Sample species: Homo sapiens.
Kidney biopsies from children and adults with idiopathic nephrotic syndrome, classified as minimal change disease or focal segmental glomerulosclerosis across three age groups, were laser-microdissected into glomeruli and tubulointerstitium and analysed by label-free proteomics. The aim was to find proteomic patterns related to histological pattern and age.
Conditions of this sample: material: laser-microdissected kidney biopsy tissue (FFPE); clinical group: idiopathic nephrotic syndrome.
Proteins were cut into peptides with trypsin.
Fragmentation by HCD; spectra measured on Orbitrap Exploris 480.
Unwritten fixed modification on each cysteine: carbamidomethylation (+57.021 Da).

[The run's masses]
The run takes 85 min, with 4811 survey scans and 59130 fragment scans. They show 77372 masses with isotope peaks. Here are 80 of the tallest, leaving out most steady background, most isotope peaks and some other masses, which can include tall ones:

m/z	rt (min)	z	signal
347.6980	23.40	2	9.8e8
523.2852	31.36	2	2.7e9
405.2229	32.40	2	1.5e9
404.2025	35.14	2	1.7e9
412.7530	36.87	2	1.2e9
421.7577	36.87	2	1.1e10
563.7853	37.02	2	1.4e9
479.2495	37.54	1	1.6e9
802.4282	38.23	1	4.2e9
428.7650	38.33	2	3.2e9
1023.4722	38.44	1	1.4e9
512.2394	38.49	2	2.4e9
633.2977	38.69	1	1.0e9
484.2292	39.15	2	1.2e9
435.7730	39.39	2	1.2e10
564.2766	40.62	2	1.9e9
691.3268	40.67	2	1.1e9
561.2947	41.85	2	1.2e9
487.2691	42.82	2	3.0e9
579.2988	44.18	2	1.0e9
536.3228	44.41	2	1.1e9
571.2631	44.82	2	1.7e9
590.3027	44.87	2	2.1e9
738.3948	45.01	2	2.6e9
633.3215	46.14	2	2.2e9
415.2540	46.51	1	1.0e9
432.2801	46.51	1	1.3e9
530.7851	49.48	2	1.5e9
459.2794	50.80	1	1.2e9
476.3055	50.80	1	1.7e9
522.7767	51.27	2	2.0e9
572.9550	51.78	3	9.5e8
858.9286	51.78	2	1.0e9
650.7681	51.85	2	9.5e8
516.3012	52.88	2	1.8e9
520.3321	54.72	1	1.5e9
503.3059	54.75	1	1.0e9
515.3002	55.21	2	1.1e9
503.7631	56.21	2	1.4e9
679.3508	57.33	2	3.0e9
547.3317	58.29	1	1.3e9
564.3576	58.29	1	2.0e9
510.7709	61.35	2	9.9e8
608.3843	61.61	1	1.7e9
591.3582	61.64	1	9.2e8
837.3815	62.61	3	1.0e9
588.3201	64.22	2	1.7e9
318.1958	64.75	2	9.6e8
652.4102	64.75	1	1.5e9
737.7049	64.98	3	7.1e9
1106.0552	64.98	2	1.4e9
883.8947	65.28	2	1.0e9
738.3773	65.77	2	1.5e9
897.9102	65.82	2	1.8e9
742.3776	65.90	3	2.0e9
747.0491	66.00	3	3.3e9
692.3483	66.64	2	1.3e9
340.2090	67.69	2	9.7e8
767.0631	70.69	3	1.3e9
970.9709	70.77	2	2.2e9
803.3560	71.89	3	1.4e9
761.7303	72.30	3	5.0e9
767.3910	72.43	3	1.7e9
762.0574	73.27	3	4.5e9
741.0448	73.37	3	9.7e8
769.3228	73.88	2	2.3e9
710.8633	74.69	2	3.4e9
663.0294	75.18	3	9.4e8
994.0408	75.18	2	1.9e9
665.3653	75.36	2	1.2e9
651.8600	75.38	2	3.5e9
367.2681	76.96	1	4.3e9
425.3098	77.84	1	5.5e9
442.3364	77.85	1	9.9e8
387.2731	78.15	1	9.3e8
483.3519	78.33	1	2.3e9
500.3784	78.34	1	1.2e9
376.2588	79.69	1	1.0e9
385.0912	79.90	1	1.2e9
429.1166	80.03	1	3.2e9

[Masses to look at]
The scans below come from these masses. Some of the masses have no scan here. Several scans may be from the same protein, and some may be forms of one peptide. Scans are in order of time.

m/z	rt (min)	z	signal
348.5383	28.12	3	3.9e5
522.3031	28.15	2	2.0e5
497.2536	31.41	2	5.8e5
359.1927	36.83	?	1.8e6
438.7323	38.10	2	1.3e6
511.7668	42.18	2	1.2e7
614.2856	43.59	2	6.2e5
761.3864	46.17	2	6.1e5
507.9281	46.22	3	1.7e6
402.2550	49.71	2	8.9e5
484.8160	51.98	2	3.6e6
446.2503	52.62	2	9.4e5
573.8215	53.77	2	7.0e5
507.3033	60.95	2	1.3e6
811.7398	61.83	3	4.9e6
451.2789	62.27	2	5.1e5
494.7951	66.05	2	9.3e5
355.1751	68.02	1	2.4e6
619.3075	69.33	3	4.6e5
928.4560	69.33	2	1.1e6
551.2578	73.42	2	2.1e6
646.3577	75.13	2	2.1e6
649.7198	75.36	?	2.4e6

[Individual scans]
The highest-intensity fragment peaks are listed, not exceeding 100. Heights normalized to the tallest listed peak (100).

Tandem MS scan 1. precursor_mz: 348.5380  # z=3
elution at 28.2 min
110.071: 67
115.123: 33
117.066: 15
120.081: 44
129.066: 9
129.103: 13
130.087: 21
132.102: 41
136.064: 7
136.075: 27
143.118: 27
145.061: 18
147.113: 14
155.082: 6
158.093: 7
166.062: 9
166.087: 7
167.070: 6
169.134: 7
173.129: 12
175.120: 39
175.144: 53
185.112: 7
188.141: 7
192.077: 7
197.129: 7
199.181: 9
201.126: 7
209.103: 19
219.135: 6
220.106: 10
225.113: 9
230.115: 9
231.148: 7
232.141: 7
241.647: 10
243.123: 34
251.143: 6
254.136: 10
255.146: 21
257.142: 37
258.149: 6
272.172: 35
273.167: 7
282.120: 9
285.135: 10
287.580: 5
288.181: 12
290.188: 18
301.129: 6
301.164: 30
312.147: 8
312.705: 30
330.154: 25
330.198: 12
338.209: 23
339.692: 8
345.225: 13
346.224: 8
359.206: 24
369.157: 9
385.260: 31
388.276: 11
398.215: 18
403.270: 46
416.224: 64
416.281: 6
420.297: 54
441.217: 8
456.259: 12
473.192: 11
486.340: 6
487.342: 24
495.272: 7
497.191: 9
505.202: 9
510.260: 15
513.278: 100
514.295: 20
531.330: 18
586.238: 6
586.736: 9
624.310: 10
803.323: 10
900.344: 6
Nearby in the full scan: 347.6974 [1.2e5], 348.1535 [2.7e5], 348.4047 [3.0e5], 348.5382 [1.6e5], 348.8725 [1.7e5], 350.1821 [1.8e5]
Proposed peptide: K(+14.02)FLQPGSPR
How sure: highly likely, 90%
Other possibilities: none
Fragment matches: 175.12 -> y1; 272.17 -> y2; 359.21 -> y3; 416.22 -> y4; 513.28 -> y5; 257.14 -> y5 2+; 290.19 -> b2; 403.27 -> b3; 531.33 -> b4; 158.09 -> y1-NH3; 255.15 -> y2-NH3; 398.22 -> y4-H2O; 495.27 -> y5-H2O; 624.31 -> y6-NH3; 385.26 -> b3-H2O; 514.30 -> b4-NH3; 115.12 -> a1; 120.08 -> Imm-F

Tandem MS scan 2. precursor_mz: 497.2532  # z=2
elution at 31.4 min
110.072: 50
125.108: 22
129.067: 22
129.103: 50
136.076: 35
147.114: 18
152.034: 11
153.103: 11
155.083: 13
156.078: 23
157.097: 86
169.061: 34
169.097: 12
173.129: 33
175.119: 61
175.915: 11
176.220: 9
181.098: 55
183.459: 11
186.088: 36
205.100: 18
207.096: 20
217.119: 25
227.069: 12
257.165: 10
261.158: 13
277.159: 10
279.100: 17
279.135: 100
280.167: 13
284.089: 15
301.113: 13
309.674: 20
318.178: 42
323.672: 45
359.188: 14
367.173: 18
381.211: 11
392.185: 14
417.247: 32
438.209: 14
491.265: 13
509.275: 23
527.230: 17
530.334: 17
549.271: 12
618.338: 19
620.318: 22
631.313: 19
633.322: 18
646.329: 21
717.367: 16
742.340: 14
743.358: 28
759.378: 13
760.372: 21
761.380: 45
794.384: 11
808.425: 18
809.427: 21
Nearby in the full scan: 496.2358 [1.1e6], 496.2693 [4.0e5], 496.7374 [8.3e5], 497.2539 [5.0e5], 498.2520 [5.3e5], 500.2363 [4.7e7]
Proposed peptide: GQDYLVGNK
How sure: almost certain, 99%
Other possibilities: none
Fragment matches: 147.11 -> y1; 261.16 -> y2; 318.18 -> y3; 417.25 -> y4; 530.33 -> y5; 808.43 -> y7; 186.09 -> b2; 301.11 -> b3; 129.10 -> y1-H2O; 169.06 -> b2-NH3; 284.09 -> b3-NH3; 136.08 -> Imm-Y

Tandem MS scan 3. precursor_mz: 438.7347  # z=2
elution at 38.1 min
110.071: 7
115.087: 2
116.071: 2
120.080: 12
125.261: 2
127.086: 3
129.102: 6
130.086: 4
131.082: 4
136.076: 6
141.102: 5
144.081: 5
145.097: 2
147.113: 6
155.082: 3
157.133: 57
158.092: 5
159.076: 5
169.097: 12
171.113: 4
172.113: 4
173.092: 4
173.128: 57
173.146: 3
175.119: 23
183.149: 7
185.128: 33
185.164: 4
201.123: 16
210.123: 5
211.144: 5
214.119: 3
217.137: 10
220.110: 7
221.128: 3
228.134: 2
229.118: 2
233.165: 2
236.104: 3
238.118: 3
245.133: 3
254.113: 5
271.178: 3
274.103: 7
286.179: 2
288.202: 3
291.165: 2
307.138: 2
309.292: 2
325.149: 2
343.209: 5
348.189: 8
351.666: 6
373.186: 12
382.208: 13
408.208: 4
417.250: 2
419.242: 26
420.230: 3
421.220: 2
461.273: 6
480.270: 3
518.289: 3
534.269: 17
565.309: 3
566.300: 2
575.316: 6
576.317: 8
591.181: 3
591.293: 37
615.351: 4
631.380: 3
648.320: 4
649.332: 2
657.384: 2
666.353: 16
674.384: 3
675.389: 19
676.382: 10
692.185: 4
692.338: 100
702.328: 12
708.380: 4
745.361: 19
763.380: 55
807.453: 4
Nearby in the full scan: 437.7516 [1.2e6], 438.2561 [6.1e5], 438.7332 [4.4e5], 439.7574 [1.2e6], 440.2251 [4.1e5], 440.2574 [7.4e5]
Proposed peptide: LATGDMLR
How sure: almost certain, 99%
Other possibilities: none
Fragment matches: 175.12 -> y1; 288.20 -> y2; 419.24 -> y3; 534.27 -> y4; 591.29 -> y5; 692.34 -> y6; 763.38 -> y7; 185.13 -> b2; 286.18 -> b3; 158.09 -> y1-NH3; 271.18 -> y2-NH3; 745.36 -> y7-H2O; 373.19 -> y7-H2O 2+; 157.13 -> a2; 131.08 -> int TG-CO; 145.10 -> int AT-CO; 155.08 -> int AT-H2O; 159.08 -> int TG; 173.09 -> int AT; 217.14 -> int ML-CO; 245.13 -> int ML; 274.10 -> int TGD

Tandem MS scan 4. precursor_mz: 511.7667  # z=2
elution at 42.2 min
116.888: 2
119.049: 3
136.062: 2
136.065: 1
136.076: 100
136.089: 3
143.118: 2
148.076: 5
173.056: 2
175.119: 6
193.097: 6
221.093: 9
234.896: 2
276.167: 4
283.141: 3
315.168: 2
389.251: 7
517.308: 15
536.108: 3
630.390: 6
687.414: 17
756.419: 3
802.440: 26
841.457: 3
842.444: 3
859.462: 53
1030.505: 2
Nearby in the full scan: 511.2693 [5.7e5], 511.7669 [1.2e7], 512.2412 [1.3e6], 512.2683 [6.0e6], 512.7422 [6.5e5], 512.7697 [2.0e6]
Proposed peptide: YGDGIQLTR
How sure: almost certain, 99%
Other possibilities: none
Fragment matches: 175.12 -> y1; 276.17 -> y2; 389.25 -> y3; 517.31 -> y4; 630.39 -> y5; 687.41 -> y6; 802.44 -> y7; 859.46 -> y8; 221.09 -> b2; 841.46 -> y8-H2O; 842.44 -> y8-NH3; 193.10 -> a2; 173.06 -> int GD; 136.08 -> Imm-Y

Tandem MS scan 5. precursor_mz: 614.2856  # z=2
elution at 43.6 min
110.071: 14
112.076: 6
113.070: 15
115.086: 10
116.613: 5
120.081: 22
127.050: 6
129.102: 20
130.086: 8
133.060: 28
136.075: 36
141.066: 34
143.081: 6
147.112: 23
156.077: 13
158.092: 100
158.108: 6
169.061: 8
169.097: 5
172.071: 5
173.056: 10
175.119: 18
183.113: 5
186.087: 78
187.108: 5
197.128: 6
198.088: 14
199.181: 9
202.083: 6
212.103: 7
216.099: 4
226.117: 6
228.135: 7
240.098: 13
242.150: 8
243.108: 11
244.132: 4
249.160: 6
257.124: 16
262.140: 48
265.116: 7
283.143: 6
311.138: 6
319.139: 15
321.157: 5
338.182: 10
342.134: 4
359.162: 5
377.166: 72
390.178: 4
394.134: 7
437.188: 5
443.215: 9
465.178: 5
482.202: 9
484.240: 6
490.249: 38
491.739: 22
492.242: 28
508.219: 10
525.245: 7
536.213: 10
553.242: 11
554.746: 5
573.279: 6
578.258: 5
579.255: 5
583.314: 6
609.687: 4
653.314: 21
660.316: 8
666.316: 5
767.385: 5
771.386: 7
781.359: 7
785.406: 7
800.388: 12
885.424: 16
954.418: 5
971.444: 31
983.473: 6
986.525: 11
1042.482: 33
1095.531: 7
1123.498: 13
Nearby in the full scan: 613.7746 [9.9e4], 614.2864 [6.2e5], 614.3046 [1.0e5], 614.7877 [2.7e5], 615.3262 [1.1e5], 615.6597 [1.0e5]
Proposed peptide: NAAGNFYIN(+0.98)DK
How sure: almost certain, 99%
Other possibilities: none
Fragment matches: 147.11 -> y1; 262.14 -> y2; 377.17 -> y3; 490.25 -> y4; 653.31 -> y5; 800.39 -> y6; 971.44 -> y8; 1042.48 -> y9; 186.09 -> b2; 257.12 -> b3; 129.10 -> y1-H2O; 130.09 -> y1-NH3; 244.13 -> y2-H2O; 954.42 -> y8-NH3; 169.06 -> b2-NH3; 240.10 -> b3-NH3; 158.09 -> a2; 115.09 -> int AA-CO; 143.08 -> int AA; 172.07 -> int GN; 243.11 -> int AGN; 283.14 -> int FY-CO; 311.14 -> int FY; 319.14 -> int GNF; 390.18 -> int AGNF; 482.20 -> int GNFY; 120.08 -> Imm-F; 136.08 -> Imm-Y

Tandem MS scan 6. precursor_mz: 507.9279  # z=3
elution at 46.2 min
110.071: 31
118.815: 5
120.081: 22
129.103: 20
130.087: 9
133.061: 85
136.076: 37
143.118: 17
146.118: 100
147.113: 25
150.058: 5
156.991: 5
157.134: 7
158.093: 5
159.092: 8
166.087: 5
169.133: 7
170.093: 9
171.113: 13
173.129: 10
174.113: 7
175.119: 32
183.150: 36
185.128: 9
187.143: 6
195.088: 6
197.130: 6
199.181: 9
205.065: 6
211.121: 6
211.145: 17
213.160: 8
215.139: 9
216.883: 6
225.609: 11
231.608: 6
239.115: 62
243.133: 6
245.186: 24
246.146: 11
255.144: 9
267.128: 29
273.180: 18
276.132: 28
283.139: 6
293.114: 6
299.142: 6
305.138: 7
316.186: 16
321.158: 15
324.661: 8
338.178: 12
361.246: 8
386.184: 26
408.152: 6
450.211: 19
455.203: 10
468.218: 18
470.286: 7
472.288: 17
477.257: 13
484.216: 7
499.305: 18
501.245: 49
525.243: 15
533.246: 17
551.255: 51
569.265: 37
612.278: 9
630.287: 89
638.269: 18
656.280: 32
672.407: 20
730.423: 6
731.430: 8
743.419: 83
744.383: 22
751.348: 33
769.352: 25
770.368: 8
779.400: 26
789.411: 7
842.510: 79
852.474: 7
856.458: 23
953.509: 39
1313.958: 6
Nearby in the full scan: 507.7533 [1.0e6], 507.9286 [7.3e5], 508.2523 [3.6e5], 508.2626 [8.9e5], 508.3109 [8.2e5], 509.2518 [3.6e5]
Proposed peptide: HTQTTPLIEYYR
How sure: almost certain, 99%
Other possibilities: none
Fragment matches: 175.12 -> y1; 338.18 -> y2; 501.25 -> y3; 630.29 -> y4; 856.46 -> y6; 953.51 -> y7; 477.26 -> y7 2+; 239.12 -> b2; 468.22 -> b4; 569.27 -> b5; 779.40 -> b7; 158.09 -> y1-NH3; 321.16 -> y2-NH3; 484.22 -> y3-NH3; 612.28 -> y4-H2O; 450.21 -> b4-H2O; 225.61 -> b4-H2O 2+; 551.26 -> b5-H2O; 276.13 -> b5-H2O 2+; 324.66 -> b6-H2O 2+; 211.12 -> a2; 110.07 -> Imm-H; 136.08 -> Imm-Y

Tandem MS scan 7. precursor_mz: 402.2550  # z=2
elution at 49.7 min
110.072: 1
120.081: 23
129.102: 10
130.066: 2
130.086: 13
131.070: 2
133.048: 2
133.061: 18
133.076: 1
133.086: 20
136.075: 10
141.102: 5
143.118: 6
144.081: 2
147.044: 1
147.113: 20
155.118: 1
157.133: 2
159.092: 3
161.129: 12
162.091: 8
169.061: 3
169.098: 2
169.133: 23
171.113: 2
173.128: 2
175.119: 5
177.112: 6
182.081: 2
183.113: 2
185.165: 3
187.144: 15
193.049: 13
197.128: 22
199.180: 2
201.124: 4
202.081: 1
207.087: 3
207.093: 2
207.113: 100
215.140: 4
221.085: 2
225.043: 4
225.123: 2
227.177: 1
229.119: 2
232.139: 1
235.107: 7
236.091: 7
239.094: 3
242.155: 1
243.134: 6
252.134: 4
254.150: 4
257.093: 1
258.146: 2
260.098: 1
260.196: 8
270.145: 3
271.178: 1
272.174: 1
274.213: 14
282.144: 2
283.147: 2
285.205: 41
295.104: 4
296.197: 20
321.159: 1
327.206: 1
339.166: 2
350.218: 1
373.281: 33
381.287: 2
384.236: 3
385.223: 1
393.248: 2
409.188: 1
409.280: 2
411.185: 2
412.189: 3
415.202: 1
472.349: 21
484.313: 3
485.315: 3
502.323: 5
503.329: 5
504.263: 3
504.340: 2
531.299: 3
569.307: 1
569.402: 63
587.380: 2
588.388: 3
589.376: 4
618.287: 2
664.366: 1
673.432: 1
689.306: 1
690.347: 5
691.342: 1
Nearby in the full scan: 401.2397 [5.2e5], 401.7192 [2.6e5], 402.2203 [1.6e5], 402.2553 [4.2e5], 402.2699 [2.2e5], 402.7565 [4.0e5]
Proposed peptide: FSPVIIK
How sure: highly likely, 95%
Other possibilities: none
Fragment matches: 147.11 -> y1; 260.20 -> y2; 373.28 -> y3; 472.35 -> y4; 569.40 -> y5; 285.21 -> y5 2+; 235.11 -> b2; 129.10 -> y1-H2O; 130.09 -> y1-NH3; 207.11 -> a2; 393.25 -> p-H2O 2+; 169.13 -> int PV-CO; 197.13 -> int PV; 199.18 -> int II-CO; 227.18 -> int II; 120.08 -> Imm-F

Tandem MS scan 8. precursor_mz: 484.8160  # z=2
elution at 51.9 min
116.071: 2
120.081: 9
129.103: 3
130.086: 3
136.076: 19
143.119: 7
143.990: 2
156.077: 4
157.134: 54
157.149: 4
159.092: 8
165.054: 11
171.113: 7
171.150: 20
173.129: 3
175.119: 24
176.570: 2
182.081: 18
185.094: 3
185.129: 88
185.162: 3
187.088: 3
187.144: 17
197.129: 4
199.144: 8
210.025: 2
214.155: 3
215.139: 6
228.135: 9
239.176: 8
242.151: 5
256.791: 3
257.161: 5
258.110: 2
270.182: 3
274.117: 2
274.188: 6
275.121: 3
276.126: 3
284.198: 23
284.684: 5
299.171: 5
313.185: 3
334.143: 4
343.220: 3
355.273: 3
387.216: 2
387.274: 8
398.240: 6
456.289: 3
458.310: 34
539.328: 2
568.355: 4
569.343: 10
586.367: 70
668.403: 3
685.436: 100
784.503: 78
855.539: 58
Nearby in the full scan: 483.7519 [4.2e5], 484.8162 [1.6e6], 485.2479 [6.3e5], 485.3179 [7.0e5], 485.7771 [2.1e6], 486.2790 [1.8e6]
Proposed peptide: IAVVQAIVR
How sure: almost certain, 99%
Other possibilities: none
Fragment matches: 175.12 -> y1; 274.19 -> y2; 387.27 -> y3; 458.31 -> y4; 586.37 -> y5; 685.44 -> y6; 343.22 -> y6 2+; 784.50 -> y7; 855.54 -> y8; 185.13 -> b2; 284.20 -> b3; 257.16 -> y2-NH3; 569.34 -> y5-NH3; 668.40 -> y6-NH3; 157.13 -> a2; 143.12 -> int AV-CO; 171.11 -> int AV; 171.15 -> int VV-CO; 199.14 -> int VV; 228.14 -> int VQ; 270.18 -> int AVV; 299.17 -> int VQA; 313.19 -> int QAI; 398.24 -> int AVVQ

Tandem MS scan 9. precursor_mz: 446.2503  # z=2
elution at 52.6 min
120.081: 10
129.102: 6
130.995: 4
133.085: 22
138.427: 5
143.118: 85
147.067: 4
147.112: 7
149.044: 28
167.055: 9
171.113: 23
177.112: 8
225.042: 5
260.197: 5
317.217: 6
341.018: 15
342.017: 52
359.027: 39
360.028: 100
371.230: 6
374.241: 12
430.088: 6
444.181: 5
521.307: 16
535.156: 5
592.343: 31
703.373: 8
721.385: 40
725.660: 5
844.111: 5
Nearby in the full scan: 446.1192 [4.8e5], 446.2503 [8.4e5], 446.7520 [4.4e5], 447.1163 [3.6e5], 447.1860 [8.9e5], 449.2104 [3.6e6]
Proposed peptide: GLEAFGGLK
How sure: almost certain, 99%
Other possibilities: none
Fragment matches: 147.11 -> y1; 260.20 -> y2; 317.22 -> y3; 374.24 -> y4; 521.31 -> y5; 592.34 -> y6; 721.39 -> y7; 171.11 -> b2; 129.10 -> y1-H2O; 703.37 -> y7-H2O; 143.12 -> a2; 120.08 -> Imm-F

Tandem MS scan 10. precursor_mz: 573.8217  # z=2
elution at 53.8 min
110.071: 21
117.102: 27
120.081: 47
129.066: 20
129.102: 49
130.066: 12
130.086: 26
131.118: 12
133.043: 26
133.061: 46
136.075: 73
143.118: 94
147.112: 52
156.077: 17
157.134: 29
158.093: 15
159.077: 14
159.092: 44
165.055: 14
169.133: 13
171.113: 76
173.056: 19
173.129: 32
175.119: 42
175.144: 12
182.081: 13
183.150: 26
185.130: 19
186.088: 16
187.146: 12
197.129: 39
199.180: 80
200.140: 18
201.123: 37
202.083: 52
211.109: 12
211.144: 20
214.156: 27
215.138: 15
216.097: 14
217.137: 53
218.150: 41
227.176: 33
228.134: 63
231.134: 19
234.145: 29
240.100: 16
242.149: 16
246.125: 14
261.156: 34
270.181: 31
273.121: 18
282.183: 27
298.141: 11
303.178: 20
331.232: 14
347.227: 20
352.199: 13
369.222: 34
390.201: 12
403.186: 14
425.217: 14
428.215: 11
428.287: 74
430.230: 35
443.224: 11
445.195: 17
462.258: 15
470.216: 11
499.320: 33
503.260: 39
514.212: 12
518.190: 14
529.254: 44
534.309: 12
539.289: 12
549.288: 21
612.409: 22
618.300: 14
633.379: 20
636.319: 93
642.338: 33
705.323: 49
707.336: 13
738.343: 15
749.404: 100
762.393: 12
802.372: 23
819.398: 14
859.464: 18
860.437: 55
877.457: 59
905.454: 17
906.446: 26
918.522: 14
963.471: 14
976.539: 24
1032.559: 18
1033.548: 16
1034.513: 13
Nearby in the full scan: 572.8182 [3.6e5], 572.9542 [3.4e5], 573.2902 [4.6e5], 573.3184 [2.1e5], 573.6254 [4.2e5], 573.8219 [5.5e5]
Proposed peptide: GLVQLSSDLSK
How sure: almost certain, 99%
Other possibilities: none
Fragment matches: 147.11 -> y1; 234.15 -> y2; 347.23 -> y3; 462.26 -> y4; 549.29 -> y5; 636.32 -> y6; 749.40 -> y7; 877.46 -> y8; 976.54 -> y9; 171.11 -> b2; 270.18 -> b3; 129.10 -> y1-H2O; 130.09 -> y1-NH3; 618.30 -> y6-H2O; 860.44 -> y8-NH3; 430.23 -> y8-H2O 2+; 143.12 -> a2

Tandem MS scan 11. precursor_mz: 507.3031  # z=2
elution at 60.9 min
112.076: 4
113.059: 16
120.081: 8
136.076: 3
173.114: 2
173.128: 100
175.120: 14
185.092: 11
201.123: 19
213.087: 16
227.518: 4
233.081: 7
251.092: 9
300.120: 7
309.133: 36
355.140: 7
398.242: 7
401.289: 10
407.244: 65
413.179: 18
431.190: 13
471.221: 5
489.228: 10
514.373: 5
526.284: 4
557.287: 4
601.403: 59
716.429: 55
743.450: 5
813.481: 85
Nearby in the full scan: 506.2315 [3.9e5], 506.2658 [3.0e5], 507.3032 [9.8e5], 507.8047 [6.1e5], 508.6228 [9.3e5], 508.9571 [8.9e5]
Proposed peptide: SIPDSLLIR
How sure: almost certain, 99%
Other possibilities: none
Fragment matches: 175.12 -> y1; 401.29 -> y3; 514.37 -> y4; 601.40 -> y5; 716.43 -> y6; 813.48 -> y7; 407.24 -> y7 2+; 201.12 -> b2; 398.24 -> y7-H2O 2+; 173.13 -> a2; 185.09 -> int PD-CO; 213.09 -> int PD; 300.12 -> int PDS; 526.28 -> int PDSLL

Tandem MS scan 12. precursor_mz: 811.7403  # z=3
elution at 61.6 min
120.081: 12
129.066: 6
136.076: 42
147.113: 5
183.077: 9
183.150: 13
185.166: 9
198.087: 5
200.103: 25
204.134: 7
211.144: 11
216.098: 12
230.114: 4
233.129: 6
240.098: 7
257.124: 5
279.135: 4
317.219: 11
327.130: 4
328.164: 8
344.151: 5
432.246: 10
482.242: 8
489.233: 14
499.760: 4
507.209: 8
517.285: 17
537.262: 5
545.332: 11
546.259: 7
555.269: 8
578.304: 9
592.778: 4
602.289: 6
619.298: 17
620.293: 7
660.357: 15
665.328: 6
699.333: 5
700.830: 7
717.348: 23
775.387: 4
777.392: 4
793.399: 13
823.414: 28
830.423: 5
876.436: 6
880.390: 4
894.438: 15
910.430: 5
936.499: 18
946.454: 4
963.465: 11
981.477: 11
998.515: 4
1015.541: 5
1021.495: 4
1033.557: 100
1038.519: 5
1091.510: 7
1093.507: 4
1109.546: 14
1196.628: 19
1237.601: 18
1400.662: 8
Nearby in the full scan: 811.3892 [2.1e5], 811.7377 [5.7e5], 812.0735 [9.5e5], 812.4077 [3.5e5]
Proposed peptide: AQQIHSQTSQQYPLYDLDLGK
How sure: almost certain, 99%
Other possibilities: none
Fragment matches: 147.11 -> y1; 204.13 -> y2; 317.22 -> y3; 432.25 -> y4; 545.33 -> y5; 660.36 -> y6; 823.41 -> y7; 936.50 -> y8; 1033.56 -> y9; 517.29 -> y9 2+; 1196.63 -> y10; 200.10 -> b2; 328.16 -> b3; 578.30 -> b5; 665.33 -> b6; 793.40 -> b7; 894.44 -> b8; 981.48 -> b9; 1109.55 -> b10; 555.27 -> b10 2+; 1237.60 -> b11; 619.30 -> b11 2+; 1400.66 -> b12; 700.83 -> b12 2+; 1015.54 -> y9-H2O; 183.08 -> b2-NH3; 775.39 -> b7-H2O; 876.44 -> b8-H2O; 963.47 -> b9-H2O; 482.24 -> b9-H2O 2+; 1091.51 -> b10-H2O; 546.26 -> b10-H2O 2+; 183.15 -> int PL-CO; 198.09 -> int SQ-H2O; 211.14 -> int PL; 216.10 -> int SQ; 230.11 -> int QT; 257.12 -> int QQ; 489.23 -> int PLYD; 507.21 -> int YDLD; 717.35 -> int PLYDLD; 136.08 -> Imm-Y

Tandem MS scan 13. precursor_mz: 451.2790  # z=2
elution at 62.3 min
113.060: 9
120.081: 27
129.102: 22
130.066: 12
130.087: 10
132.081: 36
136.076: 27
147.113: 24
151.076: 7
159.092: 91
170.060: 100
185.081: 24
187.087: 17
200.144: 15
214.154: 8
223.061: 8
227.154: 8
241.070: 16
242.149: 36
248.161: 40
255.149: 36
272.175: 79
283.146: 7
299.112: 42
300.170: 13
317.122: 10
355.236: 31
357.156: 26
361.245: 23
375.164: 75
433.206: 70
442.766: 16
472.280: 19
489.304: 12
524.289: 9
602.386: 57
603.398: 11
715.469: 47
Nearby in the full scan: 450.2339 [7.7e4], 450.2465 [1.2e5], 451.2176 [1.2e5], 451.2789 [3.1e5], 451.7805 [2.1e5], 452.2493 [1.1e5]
Proposed peptide: WILQITK
How sure: almost certain, 99%
Other possibilities: none
Fragment matches: 147.11 -> y1; 248.16 -> y2; 361.25 -> y3; 489.30 -> y4; 602.39 -> y5; 715.47 -> y6; 300.17 -> b2; 129.10 -> y1-H2O; 130.09 -> y1-NH3; 472.28 -> y4-NH3; 524.29 -> b4-NH3; 272.18 -> a2; 442.77 -> p-NH3 2+; 355.24 -> int ILQ; 159.09 -> Imm-W

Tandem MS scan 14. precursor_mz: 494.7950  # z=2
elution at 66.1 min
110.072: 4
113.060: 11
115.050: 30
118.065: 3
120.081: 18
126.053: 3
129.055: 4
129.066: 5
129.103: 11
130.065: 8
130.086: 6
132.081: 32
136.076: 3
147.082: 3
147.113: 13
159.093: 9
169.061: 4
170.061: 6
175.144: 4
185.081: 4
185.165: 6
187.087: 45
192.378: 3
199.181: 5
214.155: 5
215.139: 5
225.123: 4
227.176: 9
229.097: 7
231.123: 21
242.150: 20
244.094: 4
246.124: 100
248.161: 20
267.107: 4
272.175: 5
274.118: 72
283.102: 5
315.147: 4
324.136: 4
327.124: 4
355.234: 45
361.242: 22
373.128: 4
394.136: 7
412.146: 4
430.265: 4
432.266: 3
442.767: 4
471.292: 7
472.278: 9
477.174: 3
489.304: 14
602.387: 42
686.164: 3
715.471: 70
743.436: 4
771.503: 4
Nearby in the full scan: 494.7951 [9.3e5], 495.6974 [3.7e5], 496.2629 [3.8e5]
Relative to scan 13, this peptide measures about 87.03 Da heavier. Shared peaks include that scan's y1, y2, y3, y4, y5 and y6.
Proposed peptide: SWILQITK
How sure: almost certain, 99%
Other possibilities: none
Fragment matches: 147.11 -> y1; 248.16 -> y2; 361.24 -> y3; 489.30 -> y4; 602.39 -> y5; 715.47 -> y6; 274.12 -> b2; 129.10 -> y1-H2O; 130.09 -> y1-NH3; 471.29 -> y4-H2O; 472.28 -> y4-NH3; 442.77 -> y7-NH3 2+; 246.12 -> a2; 199.18 -> int IL-CO; 214.16 -> int LQ-CO; 215.14 -> int IT; 227.18 -> int IL; 242.15 -> int LQ; 355.23 -> int ILQ; 159.09 -> Imm-W

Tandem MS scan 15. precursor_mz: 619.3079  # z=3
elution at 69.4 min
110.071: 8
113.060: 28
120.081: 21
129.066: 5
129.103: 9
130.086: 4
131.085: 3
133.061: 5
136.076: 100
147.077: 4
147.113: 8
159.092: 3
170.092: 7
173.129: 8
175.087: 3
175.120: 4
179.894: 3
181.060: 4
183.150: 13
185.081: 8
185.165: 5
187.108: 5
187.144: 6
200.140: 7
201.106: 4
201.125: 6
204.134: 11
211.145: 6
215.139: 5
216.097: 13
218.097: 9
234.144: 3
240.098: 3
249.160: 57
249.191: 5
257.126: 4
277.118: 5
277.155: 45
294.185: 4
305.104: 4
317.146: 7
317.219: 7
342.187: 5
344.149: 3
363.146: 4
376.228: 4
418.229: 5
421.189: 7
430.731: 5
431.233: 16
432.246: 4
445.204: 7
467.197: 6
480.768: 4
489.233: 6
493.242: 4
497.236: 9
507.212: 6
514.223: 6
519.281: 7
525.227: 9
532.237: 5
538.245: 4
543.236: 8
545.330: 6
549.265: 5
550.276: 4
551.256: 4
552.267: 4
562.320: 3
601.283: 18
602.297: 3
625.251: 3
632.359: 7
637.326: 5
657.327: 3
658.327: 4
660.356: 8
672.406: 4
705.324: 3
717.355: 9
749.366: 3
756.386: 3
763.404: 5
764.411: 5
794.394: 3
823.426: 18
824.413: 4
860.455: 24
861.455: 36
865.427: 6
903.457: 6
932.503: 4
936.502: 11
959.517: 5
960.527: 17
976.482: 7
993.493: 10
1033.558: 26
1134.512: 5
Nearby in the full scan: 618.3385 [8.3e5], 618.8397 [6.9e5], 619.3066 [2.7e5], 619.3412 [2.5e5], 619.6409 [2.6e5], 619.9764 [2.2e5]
Against scan 12, the neutral mass is about 577.30 Da lighter. The peaks in common include that scan's y2, y3, y4, y5, y6, y7, y8 and y9. Shifted by that mass: scan 12's b7 to 216.10 (b2 here), b8 to 317.15 (b3 here), b10 to 532.24 (b5 here).
Proposed peptide: SQTSQQYPLYDLDLGK
How sure: almost certain, 99%
Other possibilities: none
Fragment matches: 147.11 -> y1; 204.13 -> y2; 317.22 -> y3; 432.25 -> y4; 545.33 -> y5; 660.36 -> y6; 823.43 -> y7; 936.50 -> y8; 1033.56 -> y9; 216.10 -> b2; 317.15 -> b3; 532.24 -> b5; 129.10 -> y1-H2O; 130.09 -> y1-NH3; 187.11 -> y2-NH3; 514.22 -> b5-H2O; 445.20 -> int QTSQ; 489.23 -> int PLYD; 507.21 -> int YDLD; 136.08 -> Imm-Y

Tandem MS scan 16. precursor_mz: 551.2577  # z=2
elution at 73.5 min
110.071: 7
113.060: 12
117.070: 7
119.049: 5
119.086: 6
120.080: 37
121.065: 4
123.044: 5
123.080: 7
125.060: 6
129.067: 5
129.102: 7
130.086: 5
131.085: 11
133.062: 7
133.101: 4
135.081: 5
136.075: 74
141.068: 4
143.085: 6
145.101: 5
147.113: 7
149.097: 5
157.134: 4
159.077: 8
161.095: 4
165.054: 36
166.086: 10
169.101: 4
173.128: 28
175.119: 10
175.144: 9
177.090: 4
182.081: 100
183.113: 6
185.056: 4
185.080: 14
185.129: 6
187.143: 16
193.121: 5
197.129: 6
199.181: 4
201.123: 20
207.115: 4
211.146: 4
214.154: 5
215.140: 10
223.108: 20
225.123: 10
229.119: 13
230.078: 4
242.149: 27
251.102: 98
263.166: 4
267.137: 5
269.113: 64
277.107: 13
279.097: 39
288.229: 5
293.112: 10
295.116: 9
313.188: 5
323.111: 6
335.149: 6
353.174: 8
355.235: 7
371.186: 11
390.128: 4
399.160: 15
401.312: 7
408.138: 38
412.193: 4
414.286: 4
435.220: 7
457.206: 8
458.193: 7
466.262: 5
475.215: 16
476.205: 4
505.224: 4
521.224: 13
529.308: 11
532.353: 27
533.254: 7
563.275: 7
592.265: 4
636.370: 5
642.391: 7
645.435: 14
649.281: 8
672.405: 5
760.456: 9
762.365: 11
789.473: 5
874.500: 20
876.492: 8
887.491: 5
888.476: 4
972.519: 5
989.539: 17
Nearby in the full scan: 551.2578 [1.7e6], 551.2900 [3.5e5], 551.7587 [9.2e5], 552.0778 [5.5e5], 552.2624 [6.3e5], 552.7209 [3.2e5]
Proposed peptide: DYELQLASY
How sure: almost certain, 99%
Other possibilities: none
Fragment matches: 182.08 -> y1; 269.11 -> y2; 279.10 -> b2; 408.14 -> b3; 521.22 -> b4; 649.28 -> b5; 762.37 -> b6; 435.22 -> y4-H2O; 390.13 -> b3-H2O; 251.10 -> a2; 313.19 -> int QLA; 355.24 -> int LQL; 136.08 -> Imm-Y

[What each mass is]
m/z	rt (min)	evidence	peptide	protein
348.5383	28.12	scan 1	K(+14.02)FLQPGSPR	GSTA1 (or a close relative)
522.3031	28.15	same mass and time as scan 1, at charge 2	K(+14.02)FLQPGSPR	GSTA1 (or a close relative)
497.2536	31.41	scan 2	GQDYLVGNK	GSTA1 (or a close relative)
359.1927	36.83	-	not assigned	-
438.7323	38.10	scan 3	LATGDMLR	AK2
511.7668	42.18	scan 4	YGDGIQLTR	DSP
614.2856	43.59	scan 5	NAAGNFYIN(+0.98)DK	ALDH4A1
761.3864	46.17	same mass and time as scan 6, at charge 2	HTQTTPLIEYYR	AK2
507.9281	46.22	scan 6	HTQTTPLIEYYR	AK2
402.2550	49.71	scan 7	FSPVIIK	FAM120A
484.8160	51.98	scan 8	IAVVQAIVR	GGT1 (or a close relative)
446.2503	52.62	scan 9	GLEAFGGLK	HMGCS2
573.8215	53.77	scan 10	GLVQLSSDLSK	SIAE
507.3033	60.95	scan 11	SIPDSLLIR	AK2
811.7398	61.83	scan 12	AQQIHSQTSQQYPLYDLDLGK	DSP
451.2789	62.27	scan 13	WILQITK	DSP
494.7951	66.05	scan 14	SWILQITK	DSP
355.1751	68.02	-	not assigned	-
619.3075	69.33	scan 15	SQTSQQYPLYDLDLGK	DSP
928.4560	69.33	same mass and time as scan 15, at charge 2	SQTSQQYPLYDLDLGK	DSP
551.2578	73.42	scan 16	DYELQLASY	DSP
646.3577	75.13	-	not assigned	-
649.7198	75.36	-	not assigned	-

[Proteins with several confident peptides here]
- Scans 1 and 2: 2 peptides of Glutathione S-transferase A1 (GSTA1, P08263). These scans cover residues 144-152 and 196-204 of its 222 residues. Each could also come from a close relative.
- Scans 3, 6 and 11: 3 peptides of Adenylate kinase 2, mitochondrial (AK2, P54819). These scans cover residues 44-51, 129-137 and 191-202 of its 239 residues.
- Scans 4, 12, 13, 14, 15 and 16: 6 peptides of Desmoplakin (DSP, P15924). These scans cover residues 95-103, 359-366, 835-855 and 960-968 of its 2871 residues.